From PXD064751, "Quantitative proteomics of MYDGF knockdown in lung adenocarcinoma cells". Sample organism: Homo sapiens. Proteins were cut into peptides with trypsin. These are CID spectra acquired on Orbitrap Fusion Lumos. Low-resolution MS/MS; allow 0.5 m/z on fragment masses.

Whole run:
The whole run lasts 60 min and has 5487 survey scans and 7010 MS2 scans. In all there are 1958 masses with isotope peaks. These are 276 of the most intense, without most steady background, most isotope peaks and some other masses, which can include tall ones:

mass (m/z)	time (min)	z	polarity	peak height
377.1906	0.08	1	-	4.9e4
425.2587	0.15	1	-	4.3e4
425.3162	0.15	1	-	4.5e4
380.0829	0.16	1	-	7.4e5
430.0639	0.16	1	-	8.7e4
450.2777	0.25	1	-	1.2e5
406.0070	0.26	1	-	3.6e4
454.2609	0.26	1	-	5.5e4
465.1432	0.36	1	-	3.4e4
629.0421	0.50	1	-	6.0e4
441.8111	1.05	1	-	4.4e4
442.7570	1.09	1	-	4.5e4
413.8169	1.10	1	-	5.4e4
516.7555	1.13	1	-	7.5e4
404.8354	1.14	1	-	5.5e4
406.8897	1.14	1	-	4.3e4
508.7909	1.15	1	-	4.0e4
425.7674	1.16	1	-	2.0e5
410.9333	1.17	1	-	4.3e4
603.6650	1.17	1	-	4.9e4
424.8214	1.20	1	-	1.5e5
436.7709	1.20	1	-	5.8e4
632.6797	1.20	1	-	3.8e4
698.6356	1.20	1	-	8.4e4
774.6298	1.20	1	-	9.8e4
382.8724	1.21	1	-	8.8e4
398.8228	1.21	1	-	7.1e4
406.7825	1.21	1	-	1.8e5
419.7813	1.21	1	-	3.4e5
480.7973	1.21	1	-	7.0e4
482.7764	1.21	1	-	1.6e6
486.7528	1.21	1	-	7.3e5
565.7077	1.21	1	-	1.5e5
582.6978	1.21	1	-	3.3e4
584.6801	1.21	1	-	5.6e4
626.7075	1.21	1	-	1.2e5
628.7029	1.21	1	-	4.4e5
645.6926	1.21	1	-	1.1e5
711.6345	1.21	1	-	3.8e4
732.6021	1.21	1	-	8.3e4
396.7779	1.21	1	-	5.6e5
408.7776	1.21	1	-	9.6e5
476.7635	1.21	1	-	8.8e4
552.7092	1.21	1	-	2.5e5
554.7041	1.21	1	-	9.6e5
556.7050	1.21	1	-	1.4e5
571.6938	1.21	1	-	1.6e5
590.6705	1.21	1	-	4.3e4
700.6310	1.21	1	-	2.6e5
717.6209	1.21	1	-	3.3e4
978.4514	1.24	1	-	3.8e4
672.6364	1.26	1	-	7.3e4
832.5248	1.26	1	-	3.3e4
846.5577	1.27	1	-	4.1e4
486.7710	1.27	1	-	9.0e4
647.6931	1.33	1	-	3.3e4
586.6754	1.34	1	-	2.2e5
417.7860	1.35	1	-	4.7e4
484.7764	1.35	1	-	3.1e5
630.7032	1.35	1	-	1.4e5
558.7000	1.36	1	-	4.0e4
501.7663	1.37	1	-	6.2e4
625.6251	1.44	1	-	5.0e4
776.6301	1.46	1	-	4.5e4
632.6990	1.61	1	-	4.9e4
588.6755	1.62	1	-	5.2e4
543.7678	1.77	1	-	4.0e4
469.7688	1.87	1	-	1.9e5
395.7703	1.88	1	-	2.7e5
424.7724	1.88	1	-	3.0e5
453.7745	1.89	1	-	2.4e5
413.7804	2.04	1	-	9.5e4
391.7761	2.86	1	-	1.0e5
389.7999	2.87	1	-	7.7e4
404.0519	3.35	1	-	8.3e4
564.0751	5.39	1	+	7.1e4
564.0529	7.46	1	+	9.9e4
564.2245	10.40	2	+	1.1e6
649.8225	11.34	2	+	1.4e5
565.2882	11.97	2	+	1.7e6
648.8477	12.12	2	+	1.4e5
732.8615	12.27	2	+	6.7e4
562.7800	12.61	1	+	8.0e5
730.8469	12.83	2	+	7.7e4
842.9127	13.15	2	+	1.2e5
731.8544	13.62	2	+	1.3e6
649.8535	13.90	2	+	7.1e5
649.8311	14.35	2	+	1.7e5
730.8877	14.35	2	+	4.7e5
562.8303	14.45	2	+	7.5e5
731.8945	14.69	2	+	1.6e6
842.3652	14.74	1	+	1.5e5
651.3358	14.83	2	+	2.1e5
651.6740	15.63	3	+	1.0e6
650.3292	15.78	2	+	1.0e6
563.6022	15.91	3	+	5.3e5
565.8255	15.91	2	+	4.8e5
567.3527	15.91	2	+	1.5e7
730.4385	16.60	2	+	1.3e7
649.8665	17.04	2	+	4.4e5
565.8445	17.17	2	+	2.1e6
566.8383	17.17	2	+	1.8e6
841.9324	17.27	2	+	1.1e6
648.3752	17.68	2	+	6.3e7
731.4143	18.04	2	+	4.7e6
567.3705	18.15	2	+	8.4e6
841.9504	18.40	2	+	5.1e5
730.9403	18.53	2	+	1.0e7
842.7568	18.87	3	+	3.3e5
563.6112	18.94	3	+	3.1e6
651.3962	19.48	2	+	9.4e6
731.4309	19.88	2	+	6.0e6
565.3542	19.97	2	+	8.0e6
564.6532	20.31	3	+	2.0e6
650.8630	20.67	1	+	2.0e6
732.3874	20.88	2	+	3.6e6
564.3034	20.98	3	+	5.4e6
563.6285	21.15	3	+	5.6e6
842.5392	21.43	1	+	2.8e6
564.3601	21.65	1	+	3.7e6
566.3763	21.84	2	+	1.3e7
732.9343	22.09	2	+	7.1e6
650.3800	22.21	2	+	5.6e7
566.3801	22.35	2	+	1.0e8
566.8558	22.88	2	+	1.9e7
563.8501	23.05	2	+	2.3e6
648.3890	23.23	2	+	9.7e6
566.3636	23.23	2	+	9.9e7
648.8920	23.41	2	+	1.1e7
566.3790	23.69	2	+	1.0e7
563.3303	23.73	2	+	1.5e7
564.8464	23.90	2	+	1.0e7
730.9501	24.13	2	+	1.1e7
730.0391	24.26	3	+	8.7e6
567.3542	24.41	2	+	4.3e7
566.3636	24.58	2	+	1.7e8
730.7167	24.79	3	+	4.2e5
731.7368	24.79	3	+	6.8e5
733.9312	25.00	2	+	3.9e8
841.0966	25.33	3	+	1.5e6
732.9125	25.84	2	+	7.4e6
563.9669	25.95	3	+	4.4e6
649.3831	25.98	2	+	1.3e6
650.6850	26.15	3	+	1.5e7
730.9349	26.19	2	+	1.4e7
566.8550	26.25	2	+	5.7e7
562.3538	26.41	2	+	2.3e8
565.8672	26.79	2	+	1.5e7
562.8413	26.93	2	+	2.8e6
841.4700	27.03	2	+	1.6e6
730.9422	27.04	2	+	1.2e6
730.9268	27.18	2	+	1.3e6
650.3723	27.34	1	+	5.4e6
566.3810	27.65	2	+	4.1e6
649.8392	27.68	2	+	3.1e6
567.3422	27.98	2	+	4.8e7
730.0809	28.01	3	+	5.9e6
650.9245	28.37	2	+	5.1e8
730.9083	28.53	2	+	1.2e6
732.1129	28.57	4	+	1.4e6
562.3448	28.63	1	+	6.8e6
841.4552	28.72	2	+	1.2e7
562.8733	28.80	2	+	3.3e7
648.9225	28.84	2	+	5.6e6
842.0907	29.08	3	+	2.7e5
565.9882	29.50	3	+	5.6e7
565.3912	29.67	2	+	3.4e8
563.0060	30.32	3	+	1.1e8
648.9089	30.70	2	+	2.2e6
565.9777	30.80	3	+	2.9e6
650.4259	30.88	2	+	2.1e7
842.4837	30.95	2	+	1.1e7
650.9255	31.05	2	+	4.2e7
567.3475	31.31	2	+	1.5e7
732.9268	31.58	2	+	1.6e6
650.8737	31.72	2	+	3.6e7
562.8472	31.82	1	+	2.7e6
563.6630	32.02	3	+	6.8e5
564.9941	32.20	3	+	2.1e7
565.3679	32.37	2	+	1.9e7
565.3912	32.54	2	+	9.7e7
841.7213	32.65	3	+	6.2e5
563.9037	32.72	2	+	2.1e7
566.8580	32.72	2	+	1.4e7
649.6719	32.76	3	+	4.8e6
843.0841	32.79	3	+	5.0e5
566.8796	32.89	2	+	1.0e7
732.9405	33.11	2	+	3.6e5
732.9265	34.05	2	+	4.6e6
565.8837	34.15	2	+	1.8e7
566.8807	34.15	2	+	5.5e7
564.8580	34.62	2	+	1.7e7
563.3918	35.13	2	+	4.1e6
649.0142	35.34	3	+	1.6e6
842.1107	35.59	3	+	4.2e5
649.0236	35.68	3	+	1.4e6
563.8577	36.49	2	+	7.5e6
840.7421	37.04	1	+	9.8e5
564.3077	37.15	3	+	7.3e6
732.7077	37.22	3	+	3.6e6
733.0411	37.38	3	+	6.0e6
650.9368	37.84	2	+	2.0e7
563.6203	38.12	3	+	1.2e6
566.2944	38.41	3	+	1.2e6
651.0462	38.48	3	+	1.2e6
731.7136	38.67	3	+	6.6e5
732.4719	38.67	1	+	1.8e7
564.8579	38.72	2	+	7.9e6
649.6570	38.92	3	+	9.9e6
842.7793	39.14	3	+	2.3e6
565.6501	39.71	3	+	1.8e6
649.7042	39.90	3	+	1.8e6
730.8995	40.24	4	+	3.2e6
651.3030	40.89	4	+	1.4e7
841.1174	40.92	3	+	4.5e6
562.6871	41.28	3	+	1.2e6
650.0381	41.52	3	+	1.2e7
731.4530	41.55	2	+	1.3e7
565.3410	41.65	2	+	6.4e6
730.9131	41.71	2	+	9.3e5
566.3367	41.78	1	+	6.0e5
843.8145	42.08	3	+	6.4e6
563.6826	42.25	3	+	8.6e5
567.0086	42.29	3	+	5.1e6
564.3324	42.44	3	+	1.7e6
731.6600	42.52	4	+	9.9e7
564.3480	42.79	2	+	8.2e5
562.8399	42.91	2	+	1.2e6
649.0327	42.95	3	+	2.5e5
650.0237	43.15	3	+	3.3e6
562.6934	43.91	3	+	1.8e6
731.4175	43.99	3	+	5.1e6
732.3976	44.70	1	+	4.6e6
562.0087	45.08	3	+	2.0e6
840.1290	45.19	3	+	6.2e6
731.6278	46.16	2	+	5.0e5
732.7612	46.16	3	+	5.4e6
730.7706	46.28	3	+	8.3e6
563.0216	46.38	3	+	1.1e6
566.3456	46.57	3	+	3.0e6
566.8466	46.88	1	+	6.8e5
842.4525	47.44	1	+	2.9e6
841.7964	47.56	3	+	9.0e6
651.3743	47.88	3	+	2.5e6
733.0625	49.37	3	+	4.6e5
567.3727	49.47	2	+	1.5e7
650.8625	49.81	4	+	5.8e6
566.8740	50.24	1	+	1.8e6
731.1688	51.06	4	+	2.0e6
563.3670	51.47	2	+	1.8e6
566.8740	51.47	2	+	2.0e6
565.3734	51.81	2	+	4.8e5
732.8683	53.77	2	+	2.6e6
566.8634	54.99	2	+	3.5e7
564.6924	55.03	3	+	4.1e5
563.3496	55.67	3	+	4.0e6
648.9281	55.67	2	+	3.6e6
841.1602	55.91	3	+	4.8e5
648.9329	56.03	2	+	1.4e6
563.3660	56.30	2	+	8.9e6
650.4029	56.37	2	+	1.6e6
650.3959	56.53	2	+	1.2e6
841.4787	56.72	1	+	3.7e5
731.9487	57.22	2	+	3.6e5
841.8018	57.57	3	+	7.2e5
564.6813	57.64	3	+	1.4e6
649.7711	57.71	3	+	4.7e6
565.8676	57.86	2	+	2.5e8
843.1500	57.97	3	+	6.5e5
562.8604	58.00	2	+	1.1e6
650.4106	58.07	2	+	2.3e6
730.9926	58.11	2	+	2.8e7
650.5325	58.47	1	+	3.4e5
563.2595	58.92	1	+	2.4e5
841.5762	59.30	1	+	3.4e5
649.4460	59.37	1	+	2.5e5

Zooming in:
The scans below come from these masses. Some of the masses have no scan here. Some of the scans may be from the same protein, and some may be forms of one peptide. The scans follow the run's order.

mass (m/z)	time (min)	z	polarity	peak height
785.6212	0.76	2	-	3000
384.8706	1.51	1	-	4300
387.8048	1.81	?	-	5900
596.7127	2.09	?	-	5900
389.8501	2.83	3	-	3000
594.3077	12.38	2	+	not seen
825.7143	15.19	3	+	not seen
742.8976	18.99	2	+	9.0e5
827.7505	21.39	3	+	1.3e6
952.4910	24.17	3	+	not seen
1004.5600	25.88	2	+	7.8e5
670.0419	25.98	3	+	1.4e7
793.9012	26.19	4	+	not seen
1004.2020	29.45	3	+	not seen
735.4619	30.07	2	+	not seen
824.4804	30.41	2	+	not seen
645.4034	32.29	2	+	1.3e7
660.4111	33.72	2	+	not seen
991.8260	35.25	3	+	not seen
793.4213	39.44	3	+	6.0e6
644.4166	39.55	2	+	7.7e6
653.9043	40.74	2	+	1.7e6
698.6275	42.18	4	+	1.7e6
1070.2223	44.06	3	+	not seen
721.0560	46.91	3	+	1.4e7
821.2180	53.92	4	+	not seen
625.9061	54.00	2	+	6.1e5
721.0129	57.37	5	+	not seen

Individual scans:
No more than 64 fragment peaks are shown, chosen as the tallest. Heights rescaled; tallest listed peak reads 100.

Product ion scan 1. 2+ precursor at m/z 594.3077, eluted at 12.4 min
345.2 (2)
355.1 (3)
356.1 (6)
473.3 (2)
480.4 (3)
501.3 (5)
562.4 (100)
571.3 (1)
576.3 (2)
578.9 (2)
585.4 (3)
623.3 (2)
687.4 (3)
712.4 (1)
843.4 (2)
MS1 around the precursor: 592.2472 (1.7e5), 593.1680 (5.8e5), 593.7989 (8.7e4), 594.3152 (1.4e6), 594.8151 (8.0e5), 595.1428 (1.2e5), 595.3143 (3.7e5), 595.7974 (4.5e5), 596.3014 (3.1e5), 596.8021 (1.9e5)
Peptide candidates: {"[TMT6plex]-DGVPGGPGM[Oxidation]R": "90%"}
Assigned peaks: 687.4 [y(7)], 843.4 [y(9)], 345.2 [b(1)], 501.3 [b(3)], 712.4 [b(6)], 473.3 [a(3)], 585.4 [p-18^2+]

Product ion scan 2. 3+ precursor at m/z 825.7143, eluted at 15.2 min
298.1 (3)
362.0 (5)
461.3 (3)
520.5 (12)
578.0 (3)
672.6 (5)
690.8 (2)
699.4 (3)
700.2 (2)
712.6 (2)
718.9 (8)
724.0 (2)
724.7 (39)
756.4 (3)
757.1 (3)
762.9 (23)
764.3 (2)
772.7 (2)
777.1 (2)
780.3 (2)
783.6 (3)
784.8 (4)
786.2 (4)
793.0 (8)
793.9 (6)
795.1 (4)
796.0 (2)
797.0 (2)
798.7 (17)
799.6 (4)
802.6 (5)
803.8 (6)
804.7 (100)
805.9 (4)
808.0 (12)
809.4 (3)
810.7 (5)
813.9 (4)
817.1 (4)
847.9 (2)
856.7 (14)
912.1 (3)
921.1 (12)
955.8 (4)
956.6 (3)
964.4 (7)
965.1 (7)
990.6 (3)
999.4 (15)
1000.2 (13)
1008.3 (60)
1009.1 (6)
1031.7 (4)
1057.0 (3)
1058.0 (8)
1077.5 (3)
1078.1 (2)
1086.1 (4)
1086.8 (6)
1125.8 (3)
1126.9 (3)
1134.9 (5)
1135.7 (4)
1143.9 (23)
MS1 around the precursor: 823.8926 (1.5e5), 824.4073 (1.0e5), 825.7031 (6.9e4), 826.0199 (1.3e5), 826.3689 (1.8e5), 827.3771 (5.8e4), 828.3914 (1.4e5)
Peptide candidates: {"[Acetyl]-M[Oxidation]DGVSSEANEENDNIERPVRR": "98%"}
Assigned peaks: 520.5 [y(8)^2+], 856.7 [y(14)^2+], 921.1 [y(15)^2+], 964.4 [y(16)^2+], 1008.3 [y(17)^2+], 1086.1 [y(19)^2+], 724.7 [y(19)^3+], 1143.9 [y(20)^2+], 762.9 [y(20)^3+], 362.0 [b(3)], 461.3 [b(4)], 764.3 [b(7)], 718.9 [b(13)^2+], 999.4 [y(17)-18^2+ or y(17)-17^2+]

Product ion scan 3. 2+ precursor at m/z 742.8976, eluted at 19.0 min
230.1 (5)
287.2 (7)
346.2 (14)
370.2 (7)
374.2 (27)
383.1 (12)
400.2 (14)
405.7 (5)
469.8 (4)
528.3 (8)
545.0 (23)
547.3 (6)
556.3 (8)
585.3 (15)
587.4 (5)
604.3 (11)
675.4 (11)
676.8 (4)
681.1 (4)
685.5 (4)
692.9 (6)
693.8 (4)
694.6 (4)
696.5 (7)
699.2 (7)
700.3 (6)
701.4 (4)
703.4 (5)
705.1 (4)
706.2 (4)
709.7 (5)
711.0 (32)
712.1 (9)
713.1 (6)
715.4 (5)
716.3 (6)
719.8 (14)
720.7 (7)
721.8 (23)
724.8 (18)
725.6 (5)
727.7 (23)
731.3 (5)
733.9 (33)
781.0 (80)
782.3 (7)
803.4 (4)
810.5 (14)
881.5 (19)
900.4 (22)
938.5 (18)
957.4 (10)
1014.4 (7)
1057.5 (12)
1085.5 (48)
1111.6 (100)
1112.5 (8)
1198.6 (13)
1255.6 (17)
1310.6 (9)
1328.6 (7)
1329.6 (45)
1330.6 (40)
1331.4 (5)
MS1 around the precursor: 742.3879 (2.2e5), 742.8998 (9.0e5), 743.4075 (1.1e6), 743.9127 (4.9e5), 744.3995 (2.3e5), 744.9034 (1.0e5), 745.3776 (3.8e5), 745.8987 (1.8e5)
Peptide candidates: {"[TMT6plex]-GSPGGPGAAGFPGAR": "99%"}
Assigned peaks: 400.2 [y(4)], 547.3 [y(5)], 604.3 [y(6)], 675.4 [y(7)], 803.4 [y(9)], 900.4 [y(10)], 957.4 [y(11)], 1014.4 [y(12)], 1111.6 [y(13)], 556.3 [y(13)^2+], 1198.6 [y(14)], 287.2 [b(1)], 374.2 [b(2)], 528.3 [b(4)], 585.3 [b(5)], 810.5 [b(8)], 881.5 [b(9)], 938.5 [b(10)], 1085.5 [b(11)], 1310.6 [b(14)], 383.1 [y(4)-17], 346.2 [a(2)], 1057.5 [a(11)], 733.9 [p-18^2+], 1112.5 [y(13) isotope]

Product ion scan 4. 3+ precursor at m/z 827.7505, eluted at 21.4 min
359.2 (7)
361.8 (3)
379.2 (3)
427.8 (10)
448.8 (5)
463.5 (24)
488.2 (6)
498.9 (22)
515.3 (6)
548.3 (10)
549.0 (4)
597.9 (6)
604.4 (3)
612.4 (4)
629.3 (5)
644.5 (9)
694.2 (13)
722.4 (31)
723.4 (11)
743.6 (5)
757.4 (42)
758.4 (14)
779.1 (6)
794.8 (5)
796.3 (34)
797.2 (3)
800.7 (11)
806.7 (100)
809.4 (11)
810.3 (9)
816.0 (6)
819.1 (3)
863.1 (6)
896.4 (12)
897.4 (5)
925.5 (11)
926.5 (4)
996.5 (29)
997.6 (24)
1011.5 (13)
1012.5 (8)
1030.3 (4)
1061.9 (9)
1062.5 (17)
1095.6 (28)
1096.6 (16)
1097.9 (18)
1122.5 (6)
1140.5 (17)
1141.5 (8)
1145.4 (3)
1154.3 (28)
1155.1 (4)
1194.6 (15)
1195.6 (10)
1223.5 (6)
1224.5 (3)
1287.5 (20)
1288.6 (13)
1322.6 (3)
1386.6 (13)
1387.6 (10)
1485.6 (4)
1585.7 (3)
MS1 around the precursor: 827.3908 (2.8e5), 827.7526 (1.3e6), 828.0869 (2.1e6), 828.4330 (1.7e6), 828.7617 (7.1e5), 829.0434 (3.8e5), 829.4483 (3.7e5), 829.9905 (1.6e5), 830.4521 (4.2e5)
Peptide candidates: {"[TMT6plex]-EGVNQPAAVVM[Oxidation]EDSSPHEALR": "99%"}
Assigned peaks: 488.2 [y(4)], 722.4 [y(6)], 361.8 [y(6)^2+], 809.4 [y(7)], 896.4 [y(8)], 448.8 [y(8)^2+], 1011.5 [y(9)], 1140.5 [y(10)], 1287.5 [y(11)], 644.5 [y(11)^2+], 1386.6 [y(12)], 694.2 [y(12)^2+], 1485.6 [y(13)], 779.1 [y(14)^2+], 863.1 [y(16)^2+], 515.3 [b(3)], 629.3 [b(4)], 757.4 [b(5)], 379.2 [b(5)^2+], 427.8 [b(6)^2+], 925.5 [b(7)], 996.5 [b(8)], 498.9 [b(8)^2+], 1095.6 [b(9)], 548.3 [b(9)^2+], 1194.6 [b(10)], 597.9 [b(10)^2+], 1585.7 [b(13)], 1097.9 [b(19)^2+], 1154.3 [b(20)^2+], 1122.5 [y(10)-18], 1061.9 [y(20)^2+ or b(18)^2+], 723.4 [y(6) isotope], 758.4 [b(5) isotope], 926.5 [b(7) isotope], 1012.5 [y(9) isotope], 1096.6 [b(9) isotope], 1141.5 [y(10) isotope], 1195.6 [b(10) isotope], 1288.6 [y(11) isotope], 1387.6 [y(12) isotope]

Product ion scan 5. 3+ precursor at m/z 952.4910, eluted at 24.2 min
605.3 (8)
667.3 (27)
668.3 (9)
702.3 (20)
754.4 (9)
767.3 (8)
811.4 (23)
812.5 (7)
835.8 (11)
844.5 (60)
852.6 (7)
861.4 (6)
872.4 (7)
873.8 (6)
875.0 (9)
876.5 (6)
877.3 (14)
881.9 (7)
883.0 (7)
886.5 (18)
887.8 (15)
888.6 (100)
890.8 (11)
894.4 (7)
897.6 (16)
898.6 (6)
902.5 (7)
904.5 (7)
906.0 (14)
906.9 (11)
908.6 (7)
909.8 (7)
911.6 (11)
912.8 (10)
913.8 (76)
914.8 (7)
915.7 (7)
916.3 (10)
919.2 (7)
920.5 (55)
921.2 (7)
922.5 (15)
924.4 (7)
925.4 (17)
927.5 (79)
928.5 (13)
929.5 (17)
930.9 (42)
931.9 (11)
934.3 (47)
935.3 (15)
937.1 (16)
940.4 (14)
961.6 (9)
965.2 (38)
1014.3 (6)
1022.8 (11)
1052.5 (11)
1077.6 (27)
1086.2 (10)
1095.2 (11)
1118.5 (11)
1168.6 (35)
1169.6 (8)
Peptide candidates: {"[TMT6plex]-GFPGNPGAPGSPGPAGQQGAIGSP[Oxidation]GPAGPR": "30%"}
Assigned peaks: 667.3 [y(7)], 754.4 [y(8)], 811.4 [y(9)], 924.4 [y(10)], 1052.5 [y(12)], 767.3 [y(17)^2+], 844.5 [y(19)^2+], 887.8 [y(20)^2+], 965.2 [y(22)^2+], 1077.6 [y(25)^2+], 702.3 [b(5)], 927.5 [b(8)], 1168.6 [b(11)], 902.5 [b(18)^2+], 930.9 [b(19)^2+], 1095.2 [b(23)^2+], 1086.2 [b(23)-18^2+], 668.3 [y(7) isotope], 812.5 [y(9) isotope], 928.5 [b(8) isotope], 1169.6 [b(11) isotope]

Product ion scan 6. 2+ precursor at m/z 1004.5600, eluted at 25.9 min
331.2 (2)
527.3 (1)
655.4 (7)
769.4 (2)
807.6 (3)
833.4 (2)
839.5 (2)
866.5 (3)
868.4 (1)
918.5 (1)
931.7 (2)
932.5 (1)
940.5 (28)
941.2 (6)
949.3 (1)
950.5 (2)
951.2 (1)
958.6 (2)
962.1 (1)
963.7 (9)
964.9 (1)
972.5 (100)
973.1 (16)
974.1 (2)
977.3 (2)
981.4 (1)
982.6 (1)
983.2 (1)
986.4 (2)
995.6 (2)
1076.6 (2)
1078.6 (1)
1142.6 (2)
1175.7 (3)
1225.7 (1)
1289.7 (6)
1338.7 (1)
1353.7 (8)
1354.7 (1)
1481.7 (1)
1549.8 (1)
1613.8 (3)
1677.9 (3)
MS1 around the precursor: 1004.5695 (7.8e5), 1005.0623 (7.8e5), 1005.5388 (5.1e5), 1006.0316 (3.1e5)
Peptide candidates: {"[TMT6plex]-TPVQPNPIVYM[Oxidation]M[Oxidation]K[TMT6plex]": "99%"}
Assigned peaks: 833.4 [y(4)], 1142.6 [y(7)], 1353.7 [y(9)], 1677.9 [y(12)], 839.5 [y(12)^2+], 331.2 [b(1)], 527.3 [b(3)], 655.4 [b(4)], 866.5 [b(6)], 963.7 [b(7)], 1076.6 [b(8)], 1175.7 [b(9)], 1338.7 [b(10)], 995.6 [p-18^2+], 1354.7 [y(9) isotope]

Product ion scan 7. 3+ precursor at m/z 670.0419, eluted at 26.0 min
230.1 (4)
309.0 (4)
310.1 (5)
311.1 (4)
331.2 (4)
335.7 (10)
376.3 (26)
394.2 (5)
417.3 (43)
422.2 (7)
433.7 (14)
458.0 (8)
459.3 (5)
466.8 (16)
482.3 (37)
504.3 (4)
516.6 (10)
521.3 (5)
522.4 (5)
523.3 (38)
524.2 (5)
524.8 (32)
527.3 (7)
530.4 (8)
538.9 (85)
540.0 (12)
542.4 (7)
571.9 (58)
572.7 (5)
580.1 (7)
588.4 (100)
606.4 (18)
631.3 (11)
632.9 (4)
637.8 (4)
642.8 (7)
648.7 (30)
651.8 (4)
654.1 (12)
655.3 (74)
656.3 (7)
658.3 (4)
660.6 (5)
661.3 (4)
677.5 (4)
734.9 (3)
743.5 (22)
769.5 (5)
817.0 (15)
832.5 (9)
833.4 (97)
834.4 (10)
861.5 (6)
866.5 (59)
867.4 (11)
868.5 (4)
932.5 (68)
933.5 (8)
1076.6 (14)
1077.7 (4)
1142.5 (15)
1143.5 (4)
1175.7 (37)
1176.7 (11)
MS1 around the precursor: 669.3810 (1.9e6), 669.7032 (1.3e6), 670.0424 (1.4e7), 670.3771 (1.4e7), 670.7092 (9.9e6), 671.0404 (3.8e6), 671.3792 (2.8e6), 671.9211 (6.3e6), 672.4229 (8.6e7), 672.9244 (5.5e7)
The same neutral mass as scan 6, at another charge and at about the same time. Recurring here: that scan's b(1), b(3), b(4), b(6), b(8), b(9), y(4) and y(7).
Peptide candidates: {"[TMT6plex]-TPVQPNPIVYM[Oxidation]M[Oxidation]K[TMT6plex]": "99%"}
Assigned peaks: 376.3 [y(1)], 523.3 [y(2)], 335.7 [y(3)^2+], 833.4 [y(4)], 417.3 [y(4)^2+], 932.5 [y(5)], 466.8 [y(5)^2+], 1142.5 [y(7)], 571.9 [y(7)^2+], 677.5 [y(9)^2+], 331.2 [b(1)], 527.3 [b(3)], 655.3 [b(4)], 866.5 [b(6)], 433.7 [b(6)^2+], 482.3 [b(7)^2+], 1076.6 [b(8)], 538.9 [b(8)^2+], 1175.7 [b(9)], 588.4 [b(9)^2+], 743.5 [b(11)^2+], 817.0 [b(12)^2+], 524.2 [y(2) isotope], 656.3 [b(4) isotope], 834.4 [y(4) isotope], 867.4 [b(6) isotope], 933.5 [y(5) isotope], 1077.7 [b(8) isotope], 1143.5 [y(7) isotope], 1176.7 [b(9) isotope]

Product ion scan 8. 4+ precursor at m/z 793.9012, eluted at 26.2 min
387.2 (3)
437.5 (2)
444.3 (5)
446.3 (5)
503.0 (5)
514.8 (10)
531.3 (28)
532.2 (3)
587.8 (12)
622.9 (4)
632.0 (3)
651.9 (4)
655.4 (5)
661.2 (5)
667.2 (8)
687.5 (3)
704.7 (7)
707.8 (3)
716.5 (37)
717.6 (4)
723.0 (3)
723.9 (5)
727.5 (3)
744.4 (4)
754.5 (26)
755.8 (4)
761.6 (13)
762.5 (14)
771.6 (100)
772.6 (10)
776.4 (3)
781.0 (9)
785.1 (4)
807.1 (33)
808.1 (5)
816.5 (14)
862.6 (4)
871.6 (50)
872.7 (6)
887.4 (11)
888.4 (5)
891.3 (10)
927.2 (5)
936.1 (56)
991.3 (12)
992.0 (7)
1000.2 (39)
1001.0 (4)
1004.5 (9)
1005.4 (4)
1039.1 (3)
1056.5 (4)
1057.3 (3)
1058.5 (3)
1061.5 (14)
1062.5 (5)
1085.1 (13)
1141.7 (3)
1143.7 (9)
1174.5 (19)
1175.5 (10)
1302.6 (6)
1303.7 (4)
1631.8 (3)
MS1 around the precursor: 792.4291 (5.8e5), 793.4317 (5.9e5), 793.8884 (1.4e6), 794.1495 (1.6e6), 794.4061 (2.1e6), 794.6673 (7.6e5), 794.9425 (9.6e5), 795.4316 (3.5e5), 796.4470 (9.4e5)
Peptide candidates: {"[TMT6plex]-QQEEM[Oxidation]LGLQEEAPAEK[TMT6plex]PEEEDLR": "99%"}
Assigned peaks: 887.4 [y(7)], 444.3 [y(7)^2+], 622.9 [y(8)^2+], 687.5 [y(9)^2+], 771.6 [y(11)^2+], 514.8 [y(11)^3+], 807.1 [y(12)^2+], 871.6 [y(13)^2+], 936.1 [y(14)^2+], 1000.2 [y(15)^2+], 667.2 [y(15)^3+], 1056.5 [y(16)^2+], 1085.1 [y(17)^2+], 1141.7 [y(18)^2+], 761.6 [y(18)^3+], 744.4 [b(4)], 891.3 [b(5)], 1004.5 [b(6)], 1061.5 [b(7)], 531.3 [b(7)^2+], 1174.5 [b(8)], 587.8 [b(8)^2+], 1302.6 [b(9)], 716.5 [b(10)^2+], 781.0 [b(11)^2+], 1631.8 [b(12)], 816.5 [b(12)^2+], 1143.7 [b(16)^2+], 762.5 [y(11)-18^2+], 888.4 [y(7) isotope], 1005.4 [b(6) isotope], 1062.5 [b(7) isotope], 1175.5 [b(8) isotope], 1303.7 [b(9) isotope]

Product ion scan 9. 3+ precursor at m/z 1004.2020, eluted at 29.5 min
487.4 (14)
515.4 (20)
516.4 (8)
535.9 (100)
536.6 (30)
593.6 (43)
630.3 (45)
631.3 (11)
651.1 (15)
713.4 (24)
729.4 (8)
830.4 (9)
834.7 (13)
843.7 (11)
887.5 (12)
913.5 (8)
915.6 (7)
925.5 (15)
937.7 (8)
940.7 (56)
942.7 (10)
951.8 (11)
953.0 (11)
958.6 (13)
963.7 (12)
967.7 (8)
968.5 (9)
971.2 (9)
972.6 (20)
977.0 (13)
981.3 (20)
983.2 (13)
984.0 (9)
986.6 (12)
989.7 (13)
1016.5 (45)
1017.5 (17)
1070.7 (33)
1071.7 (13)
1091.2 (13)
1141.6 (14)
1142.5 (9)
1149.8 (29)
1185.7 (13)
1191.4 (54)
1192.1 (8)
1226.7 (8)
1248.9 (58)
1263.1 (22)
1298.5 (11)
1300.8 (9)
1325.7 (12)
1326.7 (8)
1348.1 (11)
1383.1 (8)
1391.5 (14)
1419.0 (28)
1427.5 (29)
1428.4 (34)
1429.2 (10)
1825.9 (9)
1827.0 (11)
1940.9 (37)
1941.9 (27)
Peptide candidates: {"[TMT6plex]-GIDDVTGEPLVQQEDDK[TMT6plex]PEAVAAR": "99%"}
Assigned peaks: 487.4 [y(5)], 713.4 [y(7)], 1070.7 [y(8)], 535.9 [y(8)^2+], 1185.7 [y(9)], 593.6 [y(9)^2+], 1300.8 [y(10)], 651.1 [y(10)^2+], 843.7 [y(13)^2+], 1091.2 [y(18)^2+], 1141.6 [y(19)^2+], 1191.4 [y(20)^2+], 1248.9 [y(21)^2+], 515.4 [b(3)], 630.3 [b(4)], 729.4 [b(5)], 830.4 [b(6)], 887.5 [b(7)], 1016.5 [b(8)], 1226.7 [b(10)], 1325.7 [b(11)], 1825.9 [b(15)], 913.5 [b(15)^2+], 1940.9 [b(16)], 971.2 [b(16)^2+], 1149.8 [b(17)^2+], 1263.1 [b(19)^2+], 1298.5 [b(20)^2+], 1348.1 [b(21)^2+], 1419.0 [b(23)^2+], 940.7 [y(15)-18^2+], 516.4 [b(3) isotope], 631.3 [b(4) isotope], 1017.5 [b(8) isotope], 1071.7 [y(8) isotope], 1326.7 [b(11) isotope], 1827.0 [b(15) isotope], 1941.9 [b(16) isotope]

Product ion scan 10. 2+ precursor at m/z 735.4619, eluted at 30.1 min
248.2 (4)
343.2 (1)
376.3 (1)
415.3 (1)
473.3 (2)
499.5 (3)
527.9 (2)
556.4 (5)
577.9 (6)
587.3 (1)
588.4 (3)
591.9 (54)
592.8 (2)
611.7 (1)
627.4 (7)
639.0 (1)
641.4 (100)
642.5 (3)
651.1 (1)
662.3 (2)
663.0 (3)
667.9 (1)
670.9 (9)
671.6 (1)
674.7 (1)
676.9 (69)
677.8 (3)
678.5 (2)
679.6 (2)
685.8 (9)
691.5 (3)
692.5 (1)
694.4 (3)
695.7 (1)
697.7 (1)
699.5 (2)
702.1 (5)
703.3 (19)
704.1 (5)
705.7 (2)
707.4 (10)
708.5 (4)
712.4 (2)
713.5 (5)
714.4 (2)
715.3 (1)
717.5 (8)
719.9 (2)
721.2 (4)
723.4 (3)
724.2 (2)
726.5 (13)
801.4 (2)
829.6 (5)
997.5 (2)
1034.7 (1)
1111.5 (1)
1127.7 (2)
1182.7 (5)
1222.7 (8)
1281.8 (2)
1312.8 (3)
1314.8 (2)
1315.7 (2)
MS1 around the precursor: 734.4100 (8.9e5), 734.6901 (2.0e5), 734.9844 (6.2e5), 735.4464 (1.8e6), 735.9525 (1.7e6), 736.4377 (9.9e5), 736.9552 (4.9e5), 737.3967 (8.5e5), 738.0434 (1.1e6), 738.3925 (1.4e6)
Peptide candidates: no reliable match

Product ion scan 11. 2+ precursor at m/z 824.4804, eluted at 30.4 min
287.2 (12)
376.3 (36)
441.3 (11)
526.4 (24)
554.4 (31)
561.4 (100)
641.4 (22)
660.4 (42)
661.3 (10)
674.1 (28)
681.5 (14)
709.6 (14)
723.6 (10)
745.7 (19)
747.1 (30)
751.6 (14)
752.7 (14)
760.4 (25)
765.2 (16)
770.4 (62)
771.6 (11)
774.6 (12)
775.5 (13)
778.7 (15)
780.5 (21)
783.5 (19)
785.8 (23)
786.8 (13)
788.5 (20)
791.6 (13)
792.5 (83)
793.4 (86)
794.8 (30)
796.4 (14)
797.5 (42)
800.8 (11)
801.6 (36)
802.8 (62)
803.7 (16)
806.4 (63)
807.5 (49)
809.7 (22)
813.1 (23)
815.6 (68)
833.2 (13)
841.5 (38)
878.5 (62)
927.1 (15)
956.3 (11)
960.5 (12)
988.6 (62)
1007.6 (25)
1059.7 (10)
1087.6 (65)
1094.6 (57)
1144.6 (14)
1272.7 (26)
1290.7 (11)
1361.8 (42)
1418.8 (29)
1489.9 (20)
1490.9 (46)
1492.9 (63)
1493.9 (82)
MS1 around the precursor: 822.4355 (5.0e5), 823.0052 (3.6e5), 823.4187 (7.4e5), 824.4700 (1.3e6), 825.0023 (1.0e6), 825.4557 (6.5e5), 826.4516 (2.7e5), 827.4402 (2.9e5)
Peptide candidates: {"[TMT6plex]-GPGLSQ[Deamidated]AFVGQK[TMT6plex]": "99%"}
Assigned peaks: 376.3 [y(1)], 561.4 [y(3)], 660.4 [y(4)], 807.5 [y(5)], 878.5 [y(6)], 1007.6 [y(7)], 1094.6 [y(8)], 1361.8 [y(11)], 681.5 [y(11)^2+], 287.2 [b(1)], 441.3 [b(3)], 554.4 [b(4)], 641.4 [b(5)], 770.4 [b(6)], 841.5 [b(7)], 988.6 [b(8)], 1087.6 [b(9)], 1144.6 [b(10)], 1272.7 [b(11)], 526.4 [a(4)], 960.5 [a(8)], 815.6 [p-18^2+], 661.3 [y(4) isotope], 771.6 [b(6) isotope]

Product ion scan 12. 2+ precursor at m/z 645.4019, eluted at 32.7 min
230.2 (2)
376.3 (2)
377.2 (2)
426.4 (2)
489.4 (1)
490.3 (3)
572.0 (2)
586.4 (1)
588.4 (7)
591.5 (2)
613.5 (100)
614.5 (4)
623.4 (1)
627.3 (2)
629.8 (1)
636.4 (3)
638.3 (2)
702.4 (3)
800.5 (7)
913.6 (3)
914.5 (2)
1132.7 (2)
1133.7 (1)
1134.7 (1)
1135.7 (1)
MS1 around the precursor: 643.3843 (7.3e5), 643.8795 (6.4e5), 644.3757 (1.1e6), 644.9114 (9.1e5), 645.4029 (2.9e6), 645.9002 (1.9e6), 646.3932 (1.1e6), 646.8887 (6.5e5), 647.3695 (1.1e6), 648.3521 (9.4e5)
Peptide candidates: {"[TMT6plex]-M[Oxidation]LPDVLK[TMT6plex]": "99%"}
Assigned peaks: 376.3 [y(1)], 489.4 [y(2)], 588.4 [y(3)], 800.5 [y(5)], 913.6 [y(6)], 490.3 [b(2)], 702.4 [b(4)], 636.4 [p-18^2+]

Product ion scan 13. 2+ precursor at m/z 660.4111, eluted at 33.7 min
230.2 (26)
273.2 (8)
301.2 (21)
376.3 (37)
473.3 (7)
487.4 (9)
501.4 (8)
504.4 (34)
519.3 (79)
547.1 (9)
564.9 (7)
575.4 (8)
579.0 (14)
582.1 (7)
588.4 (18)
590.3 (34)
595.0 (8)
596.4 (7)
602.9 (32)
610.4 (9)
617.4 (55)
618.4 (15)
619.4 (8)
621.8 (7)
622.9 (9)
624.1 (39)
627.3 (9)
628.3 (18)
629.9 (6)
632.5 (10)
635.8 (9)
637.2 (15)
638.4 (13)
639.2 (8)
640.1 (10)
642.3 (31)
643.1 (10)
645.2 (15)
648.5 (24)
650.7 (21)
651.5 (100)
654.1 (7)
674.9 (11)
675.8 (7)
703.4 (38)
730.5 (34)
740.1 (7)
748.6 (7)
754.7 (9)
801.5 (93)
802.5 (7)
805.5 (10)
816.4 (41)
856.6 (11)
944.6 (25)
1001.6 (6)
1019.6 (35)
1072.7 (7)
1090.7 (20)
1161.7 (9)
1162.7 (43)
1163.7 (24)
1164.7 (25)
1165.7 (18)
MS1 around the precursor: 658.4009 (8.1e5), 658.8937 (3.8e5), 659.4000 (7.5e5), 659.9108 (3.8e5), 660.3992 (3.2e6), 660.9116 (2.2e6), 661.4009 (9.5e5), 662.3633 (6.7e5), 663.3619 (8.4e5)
Peptide candidates: {"[TMT6plex]-AW[Dioxidation]ALLQK[TMT6plex]": "90%"}
Assigned peaks: 376.3 [y(1)], 504.4 [y(2)], 617.4 [y(3)], 730.5 [y(4)], 801.5 [y(5)], 1019.6 [y(6)], 301.2 [b(1)], 519.3 [b(2)], 590.3 [b(3)], 703.4 [b(4)], 816.4 [b(5)], 944.6 [b(6)], 487.4 [y(2)-17], 1001.6 [y(6)-18], 273.2 [a(1)], 651.5 [p-18^2+], 618.4 [y(3) isotope], 802.5 [y(5) isotope]

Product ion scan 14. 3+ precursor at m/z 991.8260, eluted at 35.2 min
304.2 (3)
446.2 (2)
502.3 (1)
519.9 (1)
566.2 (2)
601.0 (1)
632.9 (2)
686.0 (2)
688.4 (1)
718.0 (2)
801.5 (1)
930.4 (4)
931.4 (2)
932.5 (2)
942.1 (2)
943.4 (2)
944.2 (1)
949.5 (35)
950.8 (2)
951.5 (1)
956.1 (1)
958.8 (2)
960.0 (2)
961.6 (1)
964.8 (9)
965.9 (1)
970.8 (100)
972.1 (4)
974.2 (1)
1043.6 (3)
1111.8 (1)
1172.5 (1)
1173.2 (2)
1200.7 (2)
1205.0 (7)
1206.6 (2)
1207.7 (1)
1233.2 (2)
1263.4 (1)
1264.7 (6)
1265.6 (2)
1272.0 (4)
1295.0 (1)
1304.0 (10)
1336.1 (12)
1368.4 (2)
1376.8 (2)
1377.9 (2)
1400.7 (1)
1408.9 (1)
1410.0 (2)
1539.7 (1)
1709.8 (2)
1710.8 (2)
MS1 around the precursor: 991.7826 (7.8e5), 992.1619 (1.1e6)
Peptide candidates: {"[TMT6plex]-TDIELEIYGM[Oxidation]EGIPEK[TMT6plex]DM[Oxidation]DER": "99%"}
Assigned peaks: 304.2 [y(2)], 718.0 [y(10)^2+], 930.4 [b(6)], 1043.6 [b(7)], 1206.6 [b(8)], 1539.7 [b(11)], 1709.8 [b(13)], 1205.0 [b(17)^2+], 1336.1 [b(19)^2+], 931.4 [b(6) isotope], 1207.7 [b(8) isotope]

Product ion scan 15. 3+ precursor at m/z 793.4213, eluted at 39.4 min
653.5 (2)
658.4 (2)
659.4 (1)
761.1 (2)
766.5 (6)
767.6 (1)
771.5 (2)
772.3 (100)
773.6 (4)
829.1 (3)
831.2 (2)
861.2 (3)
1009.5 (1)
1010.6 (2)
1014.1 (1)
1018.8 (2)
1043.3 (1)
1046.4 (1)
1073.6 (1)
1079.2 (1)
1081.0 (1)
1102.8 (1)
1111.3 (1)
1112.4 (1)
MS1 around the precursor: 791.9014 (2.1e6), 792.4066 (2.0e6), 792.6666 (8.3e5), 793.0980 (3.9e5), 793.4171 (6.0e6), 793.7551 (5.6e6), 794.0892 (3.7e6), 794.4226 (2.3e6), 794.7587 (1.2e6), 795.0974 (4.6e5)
Peptide candidates: {"[TMT6plex]-IWEDRNVYPEEM[Oxidation]IVALR": "99%"}
Assigned peaks: 861.2 [y(14)^2+], 1018.8 [y(16)^2+], 773.6 [b(4)], 653.5 [b(8)^2+], 766.5 [b(10)^2+], 831.2 [b(11)^2+]

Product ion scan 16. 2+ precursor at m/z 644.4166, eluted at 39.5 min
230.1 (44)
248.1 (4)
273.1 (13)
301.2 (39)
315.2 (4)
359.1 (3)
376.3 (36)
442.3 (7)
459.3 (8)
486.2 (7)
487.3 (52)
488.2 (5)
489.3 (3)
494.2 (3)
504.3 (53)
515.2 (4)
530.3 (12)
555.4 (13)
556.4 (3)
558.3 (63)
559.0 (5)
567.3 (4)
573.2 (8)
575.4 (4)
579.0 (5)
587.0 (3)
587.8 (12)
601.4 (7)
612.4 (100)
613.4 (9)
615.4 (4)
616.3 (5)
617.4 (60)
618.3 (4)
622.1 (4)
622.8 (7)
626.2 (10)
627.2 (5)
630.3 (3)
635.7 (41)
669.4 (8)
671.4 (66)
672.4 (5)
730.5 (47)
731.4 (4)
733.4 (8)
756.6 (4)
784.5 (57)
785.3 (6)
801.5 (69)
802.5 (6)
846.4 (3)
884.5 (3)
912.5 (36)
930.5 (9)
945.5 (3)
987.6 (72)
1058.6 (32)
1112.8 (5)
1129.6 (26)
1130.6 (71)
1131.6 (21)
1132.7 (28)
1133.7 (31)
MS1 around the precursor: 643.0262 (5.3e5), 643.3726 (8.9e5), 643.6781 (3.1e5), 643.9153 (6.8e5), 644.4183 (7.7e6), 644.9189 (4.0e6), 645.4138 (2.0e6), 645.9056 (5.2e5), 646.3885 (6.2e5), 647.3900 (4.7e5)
Against scan 13, the neutral mass is about 31.99 Da lighter. The peaks in common include scan 13's b(1), y(1), y(2), y(3), y(4) and y(5). Moved by the same mass: that scan's b(2) to 487.3, b(3) to 558.3, b(4) to 671.4, b(5) to 784.5, b(6) to 912.5.
Peptide candidates: {"[TMT6plex]-AWALLQK[TMT6plex]": "99%"}
Assigned peaks: 376.3 [y(1)], 504.3 [y(2)], 617.4 [y(3)], 730.5 [y(4)], 801.5 [y(5)], 987.6 [y(6)], 301.2 [b(1)], 487.3 [b(2)], 558.3 [b(3)], 671.4 [b(4)], 784.5 [b(5)], 912.5 [b(6)], 359.1 [y(1)-17], 486.2 [y(2)-18], 273.1 [a(1)], 459.3 [a(2)], 530.3 [a(3)], 884.5 [a(6)], 635.7 [p-18^2+], 488.2 [b(2) isotope], 618.3 [y(3) isotope], 672.4 [b(4) isotope], 731.4 [y(4) isotope], 785.3 [b(5) isotope], 802.5 [y(5) isotope]

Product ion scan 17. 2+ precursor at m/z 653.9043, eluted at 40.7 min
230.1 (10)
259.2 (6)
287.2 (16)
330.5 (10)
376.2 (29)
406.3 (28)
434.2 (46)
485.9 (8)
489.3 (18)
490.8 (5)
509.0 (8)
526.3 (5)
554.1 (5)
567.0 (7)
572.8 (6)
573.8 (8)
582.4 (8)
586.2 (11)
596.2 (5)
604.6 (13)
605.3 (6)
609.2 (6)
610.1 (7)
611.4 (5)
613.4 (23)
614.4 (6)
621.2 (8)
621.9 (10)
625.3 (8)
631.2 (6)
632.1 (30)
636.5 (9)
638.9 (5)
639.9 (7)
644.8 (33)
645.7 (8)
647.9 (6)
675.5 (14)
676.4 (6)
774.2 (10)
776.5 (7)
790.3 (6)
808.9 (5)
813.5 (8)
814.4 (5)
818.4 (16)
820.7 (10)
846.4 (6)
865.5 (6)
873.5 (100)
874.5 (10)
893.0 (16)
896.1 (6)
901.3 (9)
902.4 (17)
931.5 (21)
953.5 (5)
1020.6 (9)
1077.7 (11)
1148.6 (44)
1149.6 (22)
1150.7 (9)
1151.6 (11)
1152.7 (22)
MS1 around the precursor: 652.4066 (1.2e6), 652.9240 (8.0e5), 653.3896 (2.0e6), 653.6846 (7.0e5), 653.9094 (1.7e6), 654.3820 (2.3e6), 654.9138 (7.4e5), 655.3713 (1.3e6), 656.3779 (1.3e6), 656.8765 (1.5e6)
Peptide candidates: {"[TMT6plex]-GFPTWLK[TMT6plex]": "99%"}
Assigned peaks: 376.2 [y(1)], 489.3 [y(2)], 675.5 [y(3)], 776.5 [y(4)], 873.5 [y(5)], 1020.6 [y(6)], 287.2 [b(1)], 434.2 [b(2)], 818.4 [b(5)], 931.5 [b(6)], 259.2 [a(1)], 406.3 [a(2)], 644.8 [p-18^2+], 676.4 [y(3) isotope], 874.5 [y(5) isotope]

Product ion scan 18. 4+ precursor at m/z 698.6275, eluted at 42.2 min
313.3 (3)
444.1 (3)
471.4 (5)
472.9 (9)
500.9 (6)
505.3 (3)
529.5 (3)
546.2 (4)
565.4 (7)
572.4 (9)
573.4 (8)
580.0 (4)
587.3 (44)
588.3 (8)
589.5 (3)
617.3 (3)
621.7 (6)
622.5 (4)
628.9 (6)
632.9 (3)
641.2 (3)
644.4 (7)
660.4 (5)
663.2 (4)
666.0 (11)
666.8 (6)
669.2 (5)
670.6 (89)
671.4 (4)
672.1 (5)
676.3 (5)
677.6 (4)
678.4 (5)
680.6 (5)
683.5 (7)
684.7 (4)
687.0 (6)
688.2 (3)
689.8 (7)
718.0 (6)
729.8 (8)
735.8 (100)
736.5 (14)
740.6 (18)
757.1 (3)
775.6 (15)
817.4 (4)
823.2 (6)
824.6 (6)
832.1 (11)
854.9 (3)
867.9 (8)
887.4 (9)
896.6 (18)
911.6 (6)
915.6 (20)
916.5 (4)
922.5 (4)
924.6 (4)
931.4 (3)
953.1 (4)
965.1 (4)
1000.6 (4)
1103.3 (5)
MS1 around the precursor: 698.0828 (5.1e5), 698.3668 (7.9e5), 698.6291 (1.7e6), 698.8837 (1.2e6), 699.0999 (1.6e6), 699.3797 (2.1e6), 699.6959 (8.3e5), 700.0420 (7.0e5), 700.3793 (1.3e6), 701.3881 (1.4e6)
Peptide candidates: {"[TMT6plex]-DSNPDEIEIDFETLK[TMT6plex]PTTLR": "99%"}
Assigned peaks: 587.3 [y(5)], 472.9 [y(6)^2+], 718.0 [y(10)^2+], 775.6 [y(11)^2+], 832.1 [y(12)^2+], 896.6 [y(13)^2+], 953.1 [y(14)^2+], 546.2 [b(3)], 887.4 [b(6)], 1000.6 [b(7)], 867.9 [b(13)^2+], 670.6 [b(10)-18^2+], 915.6 [b(14)-18^2+], 588.3 [y(5) isotope]

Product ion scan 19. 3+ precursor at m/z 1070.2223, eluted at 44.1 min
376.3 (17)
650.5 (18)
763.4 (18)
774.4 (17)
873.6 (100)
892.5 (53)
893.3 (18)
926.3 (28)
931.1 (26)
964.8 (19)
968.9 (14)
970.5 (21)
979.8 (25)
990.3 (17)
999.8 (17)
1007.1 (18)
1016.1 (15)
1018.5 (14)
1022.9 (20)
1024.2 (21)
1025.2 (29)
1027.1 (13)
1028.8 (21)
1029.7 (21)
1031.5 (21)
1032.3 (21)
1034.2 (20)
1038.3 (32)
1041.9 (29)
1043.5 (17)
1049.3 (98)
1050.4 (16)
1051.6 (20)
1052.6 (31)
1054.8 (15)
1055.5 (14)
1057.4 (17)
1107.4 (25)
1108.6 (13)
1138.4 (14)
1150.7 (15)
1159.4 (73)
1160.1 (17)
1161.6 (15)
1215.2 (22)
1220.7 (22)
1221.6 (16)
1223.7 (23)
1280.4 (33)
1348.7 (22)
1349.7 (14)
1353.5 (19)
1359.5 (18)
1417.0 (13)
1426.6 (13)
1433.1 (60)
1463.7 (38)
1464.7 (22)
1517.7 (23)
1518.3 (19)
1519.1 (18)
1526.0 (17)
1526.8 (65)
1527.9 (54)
Peptide candidates: {"[TMT6plex]-DFSALESQLQDTQELLQ[Deamidated]EENRQK[TMT6plex]": "70%", "[TMT6plex]-DFSALESQLQDTQ[Deamidated]ELLQEENRQK[TMT6plex]": "10%", "[TMT6plex]-DFSALESQLQDTQELLQEENRQ[Deamidated]K[TMT6plex]": "10%", "[TMT6plex]-DFSALESQLQDTQELLQEEN[Deamidated]RQK[TMT6plex]": "10%"}
Assigned peaks, taking the likeliest candidate: 376.3 [y(1)], 774.4 [y(4)], 1032.3 [y(6)], 1161.6 [y(7)], 873.6 [y(12)^2+], 931.1 [y(13)^2+], 1051.6 [y(15)^2+], 1159.4 [y(17)^2+], 1223.7 [y(18)^2+], 1280.4 [y(19)^2+], 1359.5 [y(21)^2+], 1433.1 [y(22)^2+], 650.5 [b(4)], 763.4 [b(5)], 892.5 [b(6)], 1107.4 [b(8)], 1220.7 [b(9)], 1348.7 [b(10)], 1463.7 [b(11)], 1353.5 [b(21)^2+], 893.3 [b(6) isotope], 1108.6 [b(8) isotope], 1221.6 [b(9) isotope], 1349.7 [b(10) isotope], 1464.7 [b(11) isotope]

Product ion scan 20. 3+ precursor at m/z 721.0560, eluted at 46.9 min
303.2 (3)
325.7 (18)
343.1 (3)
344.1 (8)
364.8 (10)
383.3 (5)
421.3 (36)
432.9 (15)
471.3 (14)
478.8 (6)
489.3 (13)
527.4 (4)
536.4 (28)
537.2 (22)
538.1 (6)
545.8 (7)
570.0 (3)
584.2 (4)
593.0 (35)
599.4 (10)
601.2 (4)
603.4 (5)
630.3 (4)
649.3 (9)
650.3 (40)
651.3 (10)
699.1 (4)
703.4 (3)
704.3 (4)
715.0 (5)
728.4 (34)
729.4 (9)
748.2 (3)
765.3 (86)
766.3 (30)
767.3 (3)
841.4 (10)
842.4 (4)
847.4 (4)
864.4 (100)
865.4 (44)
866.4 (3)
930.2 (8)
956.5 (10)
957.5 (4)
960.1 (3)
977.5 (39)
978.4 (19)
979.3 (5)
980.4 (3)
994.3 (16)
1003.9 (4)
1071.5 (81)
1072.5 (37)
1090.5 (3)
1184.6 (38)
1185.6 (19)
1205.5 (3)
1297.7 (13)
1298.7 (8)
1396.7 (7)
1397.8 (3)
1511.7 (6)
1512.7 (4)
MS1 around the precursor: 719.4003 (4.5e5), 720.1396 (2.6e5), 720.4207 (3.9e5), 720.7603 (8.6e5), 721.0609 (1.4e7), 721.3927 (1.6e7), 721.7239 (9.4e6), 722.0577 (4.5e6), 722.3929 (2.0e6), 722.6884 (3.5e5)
Peptide candidates: {"[TMT6plex]-LQQELDDLLVDLD[Dehydrated]HQR": "85%"}
Assigned peaks: 303.2 [y(2)], 537.2 [y(4)], 650.3 [y(5)], 325.7 [y(5)^2+], 765.3 [y(6)], 383.3 [y(6)^2+], 864.4 [y(7)], 432.9 [y(7)^2+], 977.5 [y(8)], 489.3 [y(8)^2+], 1090.5 [y(9)], 545.8 [y(9)^2+], 1205.5 [y(10)], 603.4 [y(10)^2+], 343.1 [b(1)], 471.3 [b(2)], 599.4 [b(3)], 728.4 [b(4)], 841.4 [b(5)], 421.3 [b(5)^2+], 956.5 [b(6)], 1071.5 [b(7)], 536.4 [b(7)^2+], 1184.6 [b(8)], 593.0 [b(8)^2+], 1297.7 [b(9)], 649.3 [b(9)^2+], 1396.7 [b(10)], 699.1 [b(10)^2+], 1511.7 [b(11)], 930.2 [b(14)^2+], 994.3 [b(15)^2+], 847.4 [y(7)-17], 715.0 [p-18^3+], 538.1 [y(4) isotope], 651.3 [y(5) isotope], 729.4 [b(4) isotope], 766.3 [y(6) isotope], 842.4 [b(5) isotope], 865.4 [y(7) isotope], 957.5 [b(6) isotope], 978.4 [y(8) isotope], 1072.5 [b(7) isotope], 1185.6 [b(8) isotope], 1298.7 [b(9) isotope], 1397.8 [b(10) isotope], 1512.7 [b(11) isotope]

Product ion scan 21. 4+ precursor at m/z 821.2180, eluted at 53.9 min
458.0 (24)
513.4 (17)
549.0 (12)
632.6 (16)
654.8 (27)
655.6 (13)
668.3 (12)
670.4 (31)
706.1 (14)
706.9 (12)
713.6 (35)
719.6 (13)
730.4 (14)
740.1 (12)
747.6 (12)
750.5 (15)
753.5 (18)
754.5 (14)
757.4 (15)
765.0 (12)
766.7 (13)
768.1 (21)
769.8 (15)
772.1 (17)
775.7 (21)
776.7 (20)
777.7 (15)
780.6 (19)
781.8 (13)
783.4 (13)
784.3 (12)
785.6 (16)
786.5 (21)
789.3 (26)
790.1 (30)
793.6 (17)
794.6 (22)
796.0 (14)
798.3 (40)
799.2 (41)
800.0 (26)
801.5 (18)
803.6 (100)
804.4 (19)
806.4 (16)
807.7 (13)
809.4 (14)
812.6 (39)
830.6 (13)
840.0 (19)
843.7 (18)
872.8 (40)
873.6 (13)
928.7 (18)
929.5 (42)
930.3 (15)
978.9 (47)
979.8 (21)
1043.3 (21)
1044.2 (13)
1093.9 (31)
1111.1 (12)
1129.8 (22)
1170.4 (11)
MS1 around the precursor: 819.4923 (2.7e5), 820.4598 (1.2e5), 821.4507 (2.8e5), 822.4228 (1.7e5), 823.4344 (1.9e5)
Peptide candidates: {"[TMT6plex]-EAVLNGLVATEVLM[Oxidation]WFYVGEIIGK[TMT6plex]R": "90%"}
Assigned peaks: 632.6 [y(9)^2+], 706.1 [y(10)^2+], 799.2 [y(11)^2+], 872.8 [y(12)^2+], 929.5 [y(13)^2+], 978.9 [y(14)^2+], 1043.3 [y(15)^2+], 1093.9 [y(16)^2+], 713.6 [b(12)^2+], 843.7 [b(14)^2+]

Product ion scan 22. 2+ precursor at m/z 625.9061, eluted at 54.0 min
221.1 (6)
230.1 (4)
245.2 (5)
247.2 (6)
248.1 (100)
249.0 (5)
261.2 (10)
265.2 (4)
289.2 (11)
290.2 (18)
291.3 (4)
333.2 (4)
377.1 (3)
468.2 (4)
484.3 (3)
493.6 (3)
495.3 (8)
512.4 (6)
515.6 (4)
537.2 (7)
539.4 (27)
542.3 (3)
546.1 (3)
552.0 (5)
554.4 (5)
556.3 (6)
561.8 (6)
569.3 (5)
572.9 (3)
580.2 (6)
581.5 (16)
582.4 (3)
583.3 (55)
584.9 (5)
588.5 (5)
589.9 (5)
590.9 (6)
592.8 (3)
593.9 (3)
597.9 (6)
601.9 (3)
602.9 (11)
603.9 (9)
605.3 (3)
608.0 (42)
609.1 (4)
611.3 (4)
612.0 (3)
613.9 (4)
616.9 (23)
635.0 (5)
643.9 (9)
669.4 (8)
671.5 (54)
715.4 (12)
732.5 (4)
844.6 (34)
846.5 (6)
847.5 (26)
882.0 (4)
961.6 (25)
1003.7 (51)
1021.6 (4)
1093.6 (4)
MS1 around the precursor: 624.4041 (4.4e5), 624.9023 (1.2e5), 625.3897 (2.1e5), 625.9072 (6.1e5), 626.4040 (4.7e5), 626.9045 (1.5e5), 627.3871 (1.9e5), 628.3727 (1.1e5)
Peptide candidates: none found

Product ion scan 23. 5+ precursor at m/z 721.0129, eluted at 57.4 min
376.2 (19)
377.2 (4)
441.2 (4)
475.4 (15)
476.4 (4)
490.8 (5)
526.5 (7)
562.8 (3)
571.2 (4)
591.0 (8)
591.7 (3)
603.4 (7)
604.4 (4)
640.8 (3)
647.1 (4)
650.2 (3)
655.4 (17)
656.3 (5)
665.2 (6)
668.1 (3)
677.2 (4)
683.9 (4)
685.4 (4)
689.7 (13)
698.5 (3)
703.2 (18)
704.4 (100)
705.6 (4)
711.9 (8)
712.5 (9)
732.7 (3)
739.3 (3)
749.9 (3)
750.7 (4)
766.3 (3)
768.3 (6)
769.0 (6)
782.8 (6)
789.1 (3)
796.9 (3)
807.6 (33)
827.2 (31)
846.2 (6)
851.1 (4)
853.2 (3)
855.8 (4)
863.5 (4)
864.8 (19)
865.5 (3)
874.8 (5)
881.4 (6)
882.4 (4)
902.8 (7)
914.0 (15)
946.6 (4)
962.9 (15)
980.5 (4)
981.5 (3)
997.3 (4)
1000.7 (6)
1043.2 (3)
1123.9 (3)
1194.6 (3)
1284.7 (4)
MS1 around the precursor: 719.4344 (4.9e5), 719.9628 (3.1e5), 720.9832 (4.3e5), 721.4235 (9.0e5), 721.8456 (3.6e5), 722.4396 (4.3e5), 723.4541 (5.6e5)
Peptide candidates: {"[TMT6plex]-FYPEDVAEELIQDITQK[TMT6plex]LFFLQVK[TMT6plex]": "99%"}
Assigned peaks: 376.2 [y(1)], 475.4 [y(2)], 603.4 [y(3)], 863.5 [y(5)], 689.7 [y(13)^3+], 766.3 [b(4)], 881.4 [b(5)], 980.5 [b(6)], 591.0 [b(8)^2+], 655.4 [b(9)^2+], 476.4 [y(2) isotope], 882.4 [b(5) isotope]

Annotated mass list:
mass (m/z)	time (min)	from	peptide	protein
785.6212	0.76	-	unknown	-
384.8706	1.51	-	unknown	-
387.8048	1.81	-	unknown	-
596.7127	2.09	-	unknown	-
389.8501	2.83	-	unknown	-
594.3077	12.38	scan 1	[TMT6plex]-DGVPGGPGM[Oxidation]R	COL3A1
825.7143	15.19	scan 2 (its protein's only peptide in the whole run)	[Acetyl]-M[Oxidation]DGVSSEANEENDNIERPVRR	KNL1 (rests on one peptide)
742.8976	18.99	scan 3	[TMT6plex]-GSPGGPGAAGFPGAR	COL3A1
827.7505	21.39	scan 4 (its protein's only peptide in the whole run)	[TMT6plex]-EGVNQPAAVVM[Oxidation]EDSSPHEALR	LUZP1 (rests on one peptide)
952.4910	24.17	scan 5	[TMT6plex]-GFPGNPGAPGSPGPAGQQGAIGSP[Oxidation]GPAGPR (only a guess)	COL3A1, if the peptide is right
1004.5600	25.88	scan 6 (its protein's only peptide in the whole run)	[TMT6plex]-TPVQPNPIVYM[Oxidation]M[Oxidation]K[TMT6plex]	NDUFB10 (rests on one peptide)
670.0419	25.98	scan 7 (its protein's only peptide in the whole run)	[TMT6plex]-TPVQPNPIVYM[Oxidation]M[Oxidation]K[TMT6plex]	NDUFB10 (rests on one peptide)
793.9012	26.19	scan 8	[TMT6plex]-QQEEM[Oxidation]LGLQEEAPAEK[TMT6plex]PEEEDLR	ZPR1
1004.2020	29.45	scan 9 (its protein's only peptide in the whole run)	[TMT6plex]-GIDDVTGEPLVQQEDDK[TMT6plex]PEAVAAR	AK4 (rests on one peptide)
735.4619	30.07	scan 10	unknown	-
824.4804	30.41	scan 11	[TMT6plex]-GPGLSQ[Deamidated]AFVGQK[TMT6plex]	FLNC
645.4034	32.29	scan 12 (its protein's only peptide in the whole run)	[TMT6plex]-M[Oxidation]LPDVLK[TMT6plex]	CAAP1 (rests on one peptide)
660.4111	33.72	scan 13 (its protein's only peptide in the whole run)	[TMT6plex]-AW[Dioxidation]ALLQK[TMT6plex]	COASY (rests on one peptide)
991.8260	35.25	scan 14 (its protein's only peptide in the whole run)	[TMT6plex]-TDIELEIYGM[Oxidation]EGIPEK[TMT6plex]DM[Oxidation]DER	ZNF207 (rests on one peptide)
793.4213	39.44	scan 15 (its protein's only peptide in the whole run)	[TMT6plex]-IWEDRNVYPEEM[Oxidation]IVALR	RPRD2 (rests on one peptide)
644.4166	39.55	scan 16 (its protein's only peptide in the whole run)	[TMT6plex]-AWALLQK[TMT6plex]	COASY (rests on one peptide)
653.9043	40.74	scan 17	[TMT6plex]-GFPTWLK[TMT6plex]	EZR
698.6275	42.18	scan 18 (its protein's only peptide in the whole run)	[TMT6plex]-DSNPDEIEIDFETLK[TMT6plex]PTTLR	BRD3 (rests on one peptide)
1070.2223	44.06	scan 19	[TMT6plex]-DFSALESQLQDTQELLQ[Deamidated]EENRQK[TMT6plex] (site uncertain)	MYH9
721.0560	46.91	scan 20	[TMT6plex]-LQQELDDLLVDLD[Dehydrated]HQR	MYH9
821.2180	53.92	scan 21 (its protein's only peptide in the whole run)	[TMT6plex]-EAVLNGLVATEVLM[Oxidation]WFYVGEIIGK[TMT6plex]R	ATP5MG (rests on one peptide)
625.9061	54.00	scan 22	unknown	-
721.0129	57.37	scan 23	[TMT6plex]-FYPEDVAEELIQDITQK[TMT6plex]LFFLQVK[TMT6plex]	EZR

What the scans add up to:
- Scans 1 and 3: 2 peptides of Collagen alpha-1(III) chain (COL3A1, P02461). These scans cover residues 527-536 and 864-878 of its 1466 residues. Scan 5 may belong here too.
- Scans 17 and 23: 2 peptides of Ezrin (EZR, P15311). These scans cover residues 54-60 and 84-107 of its 586 residues.
- Scans 19 and 20: 2 peptides of Myosin-9 (MYH9, P35579). These scans cover residues 1302-1324 and 1418-1433 of its 1960 residues.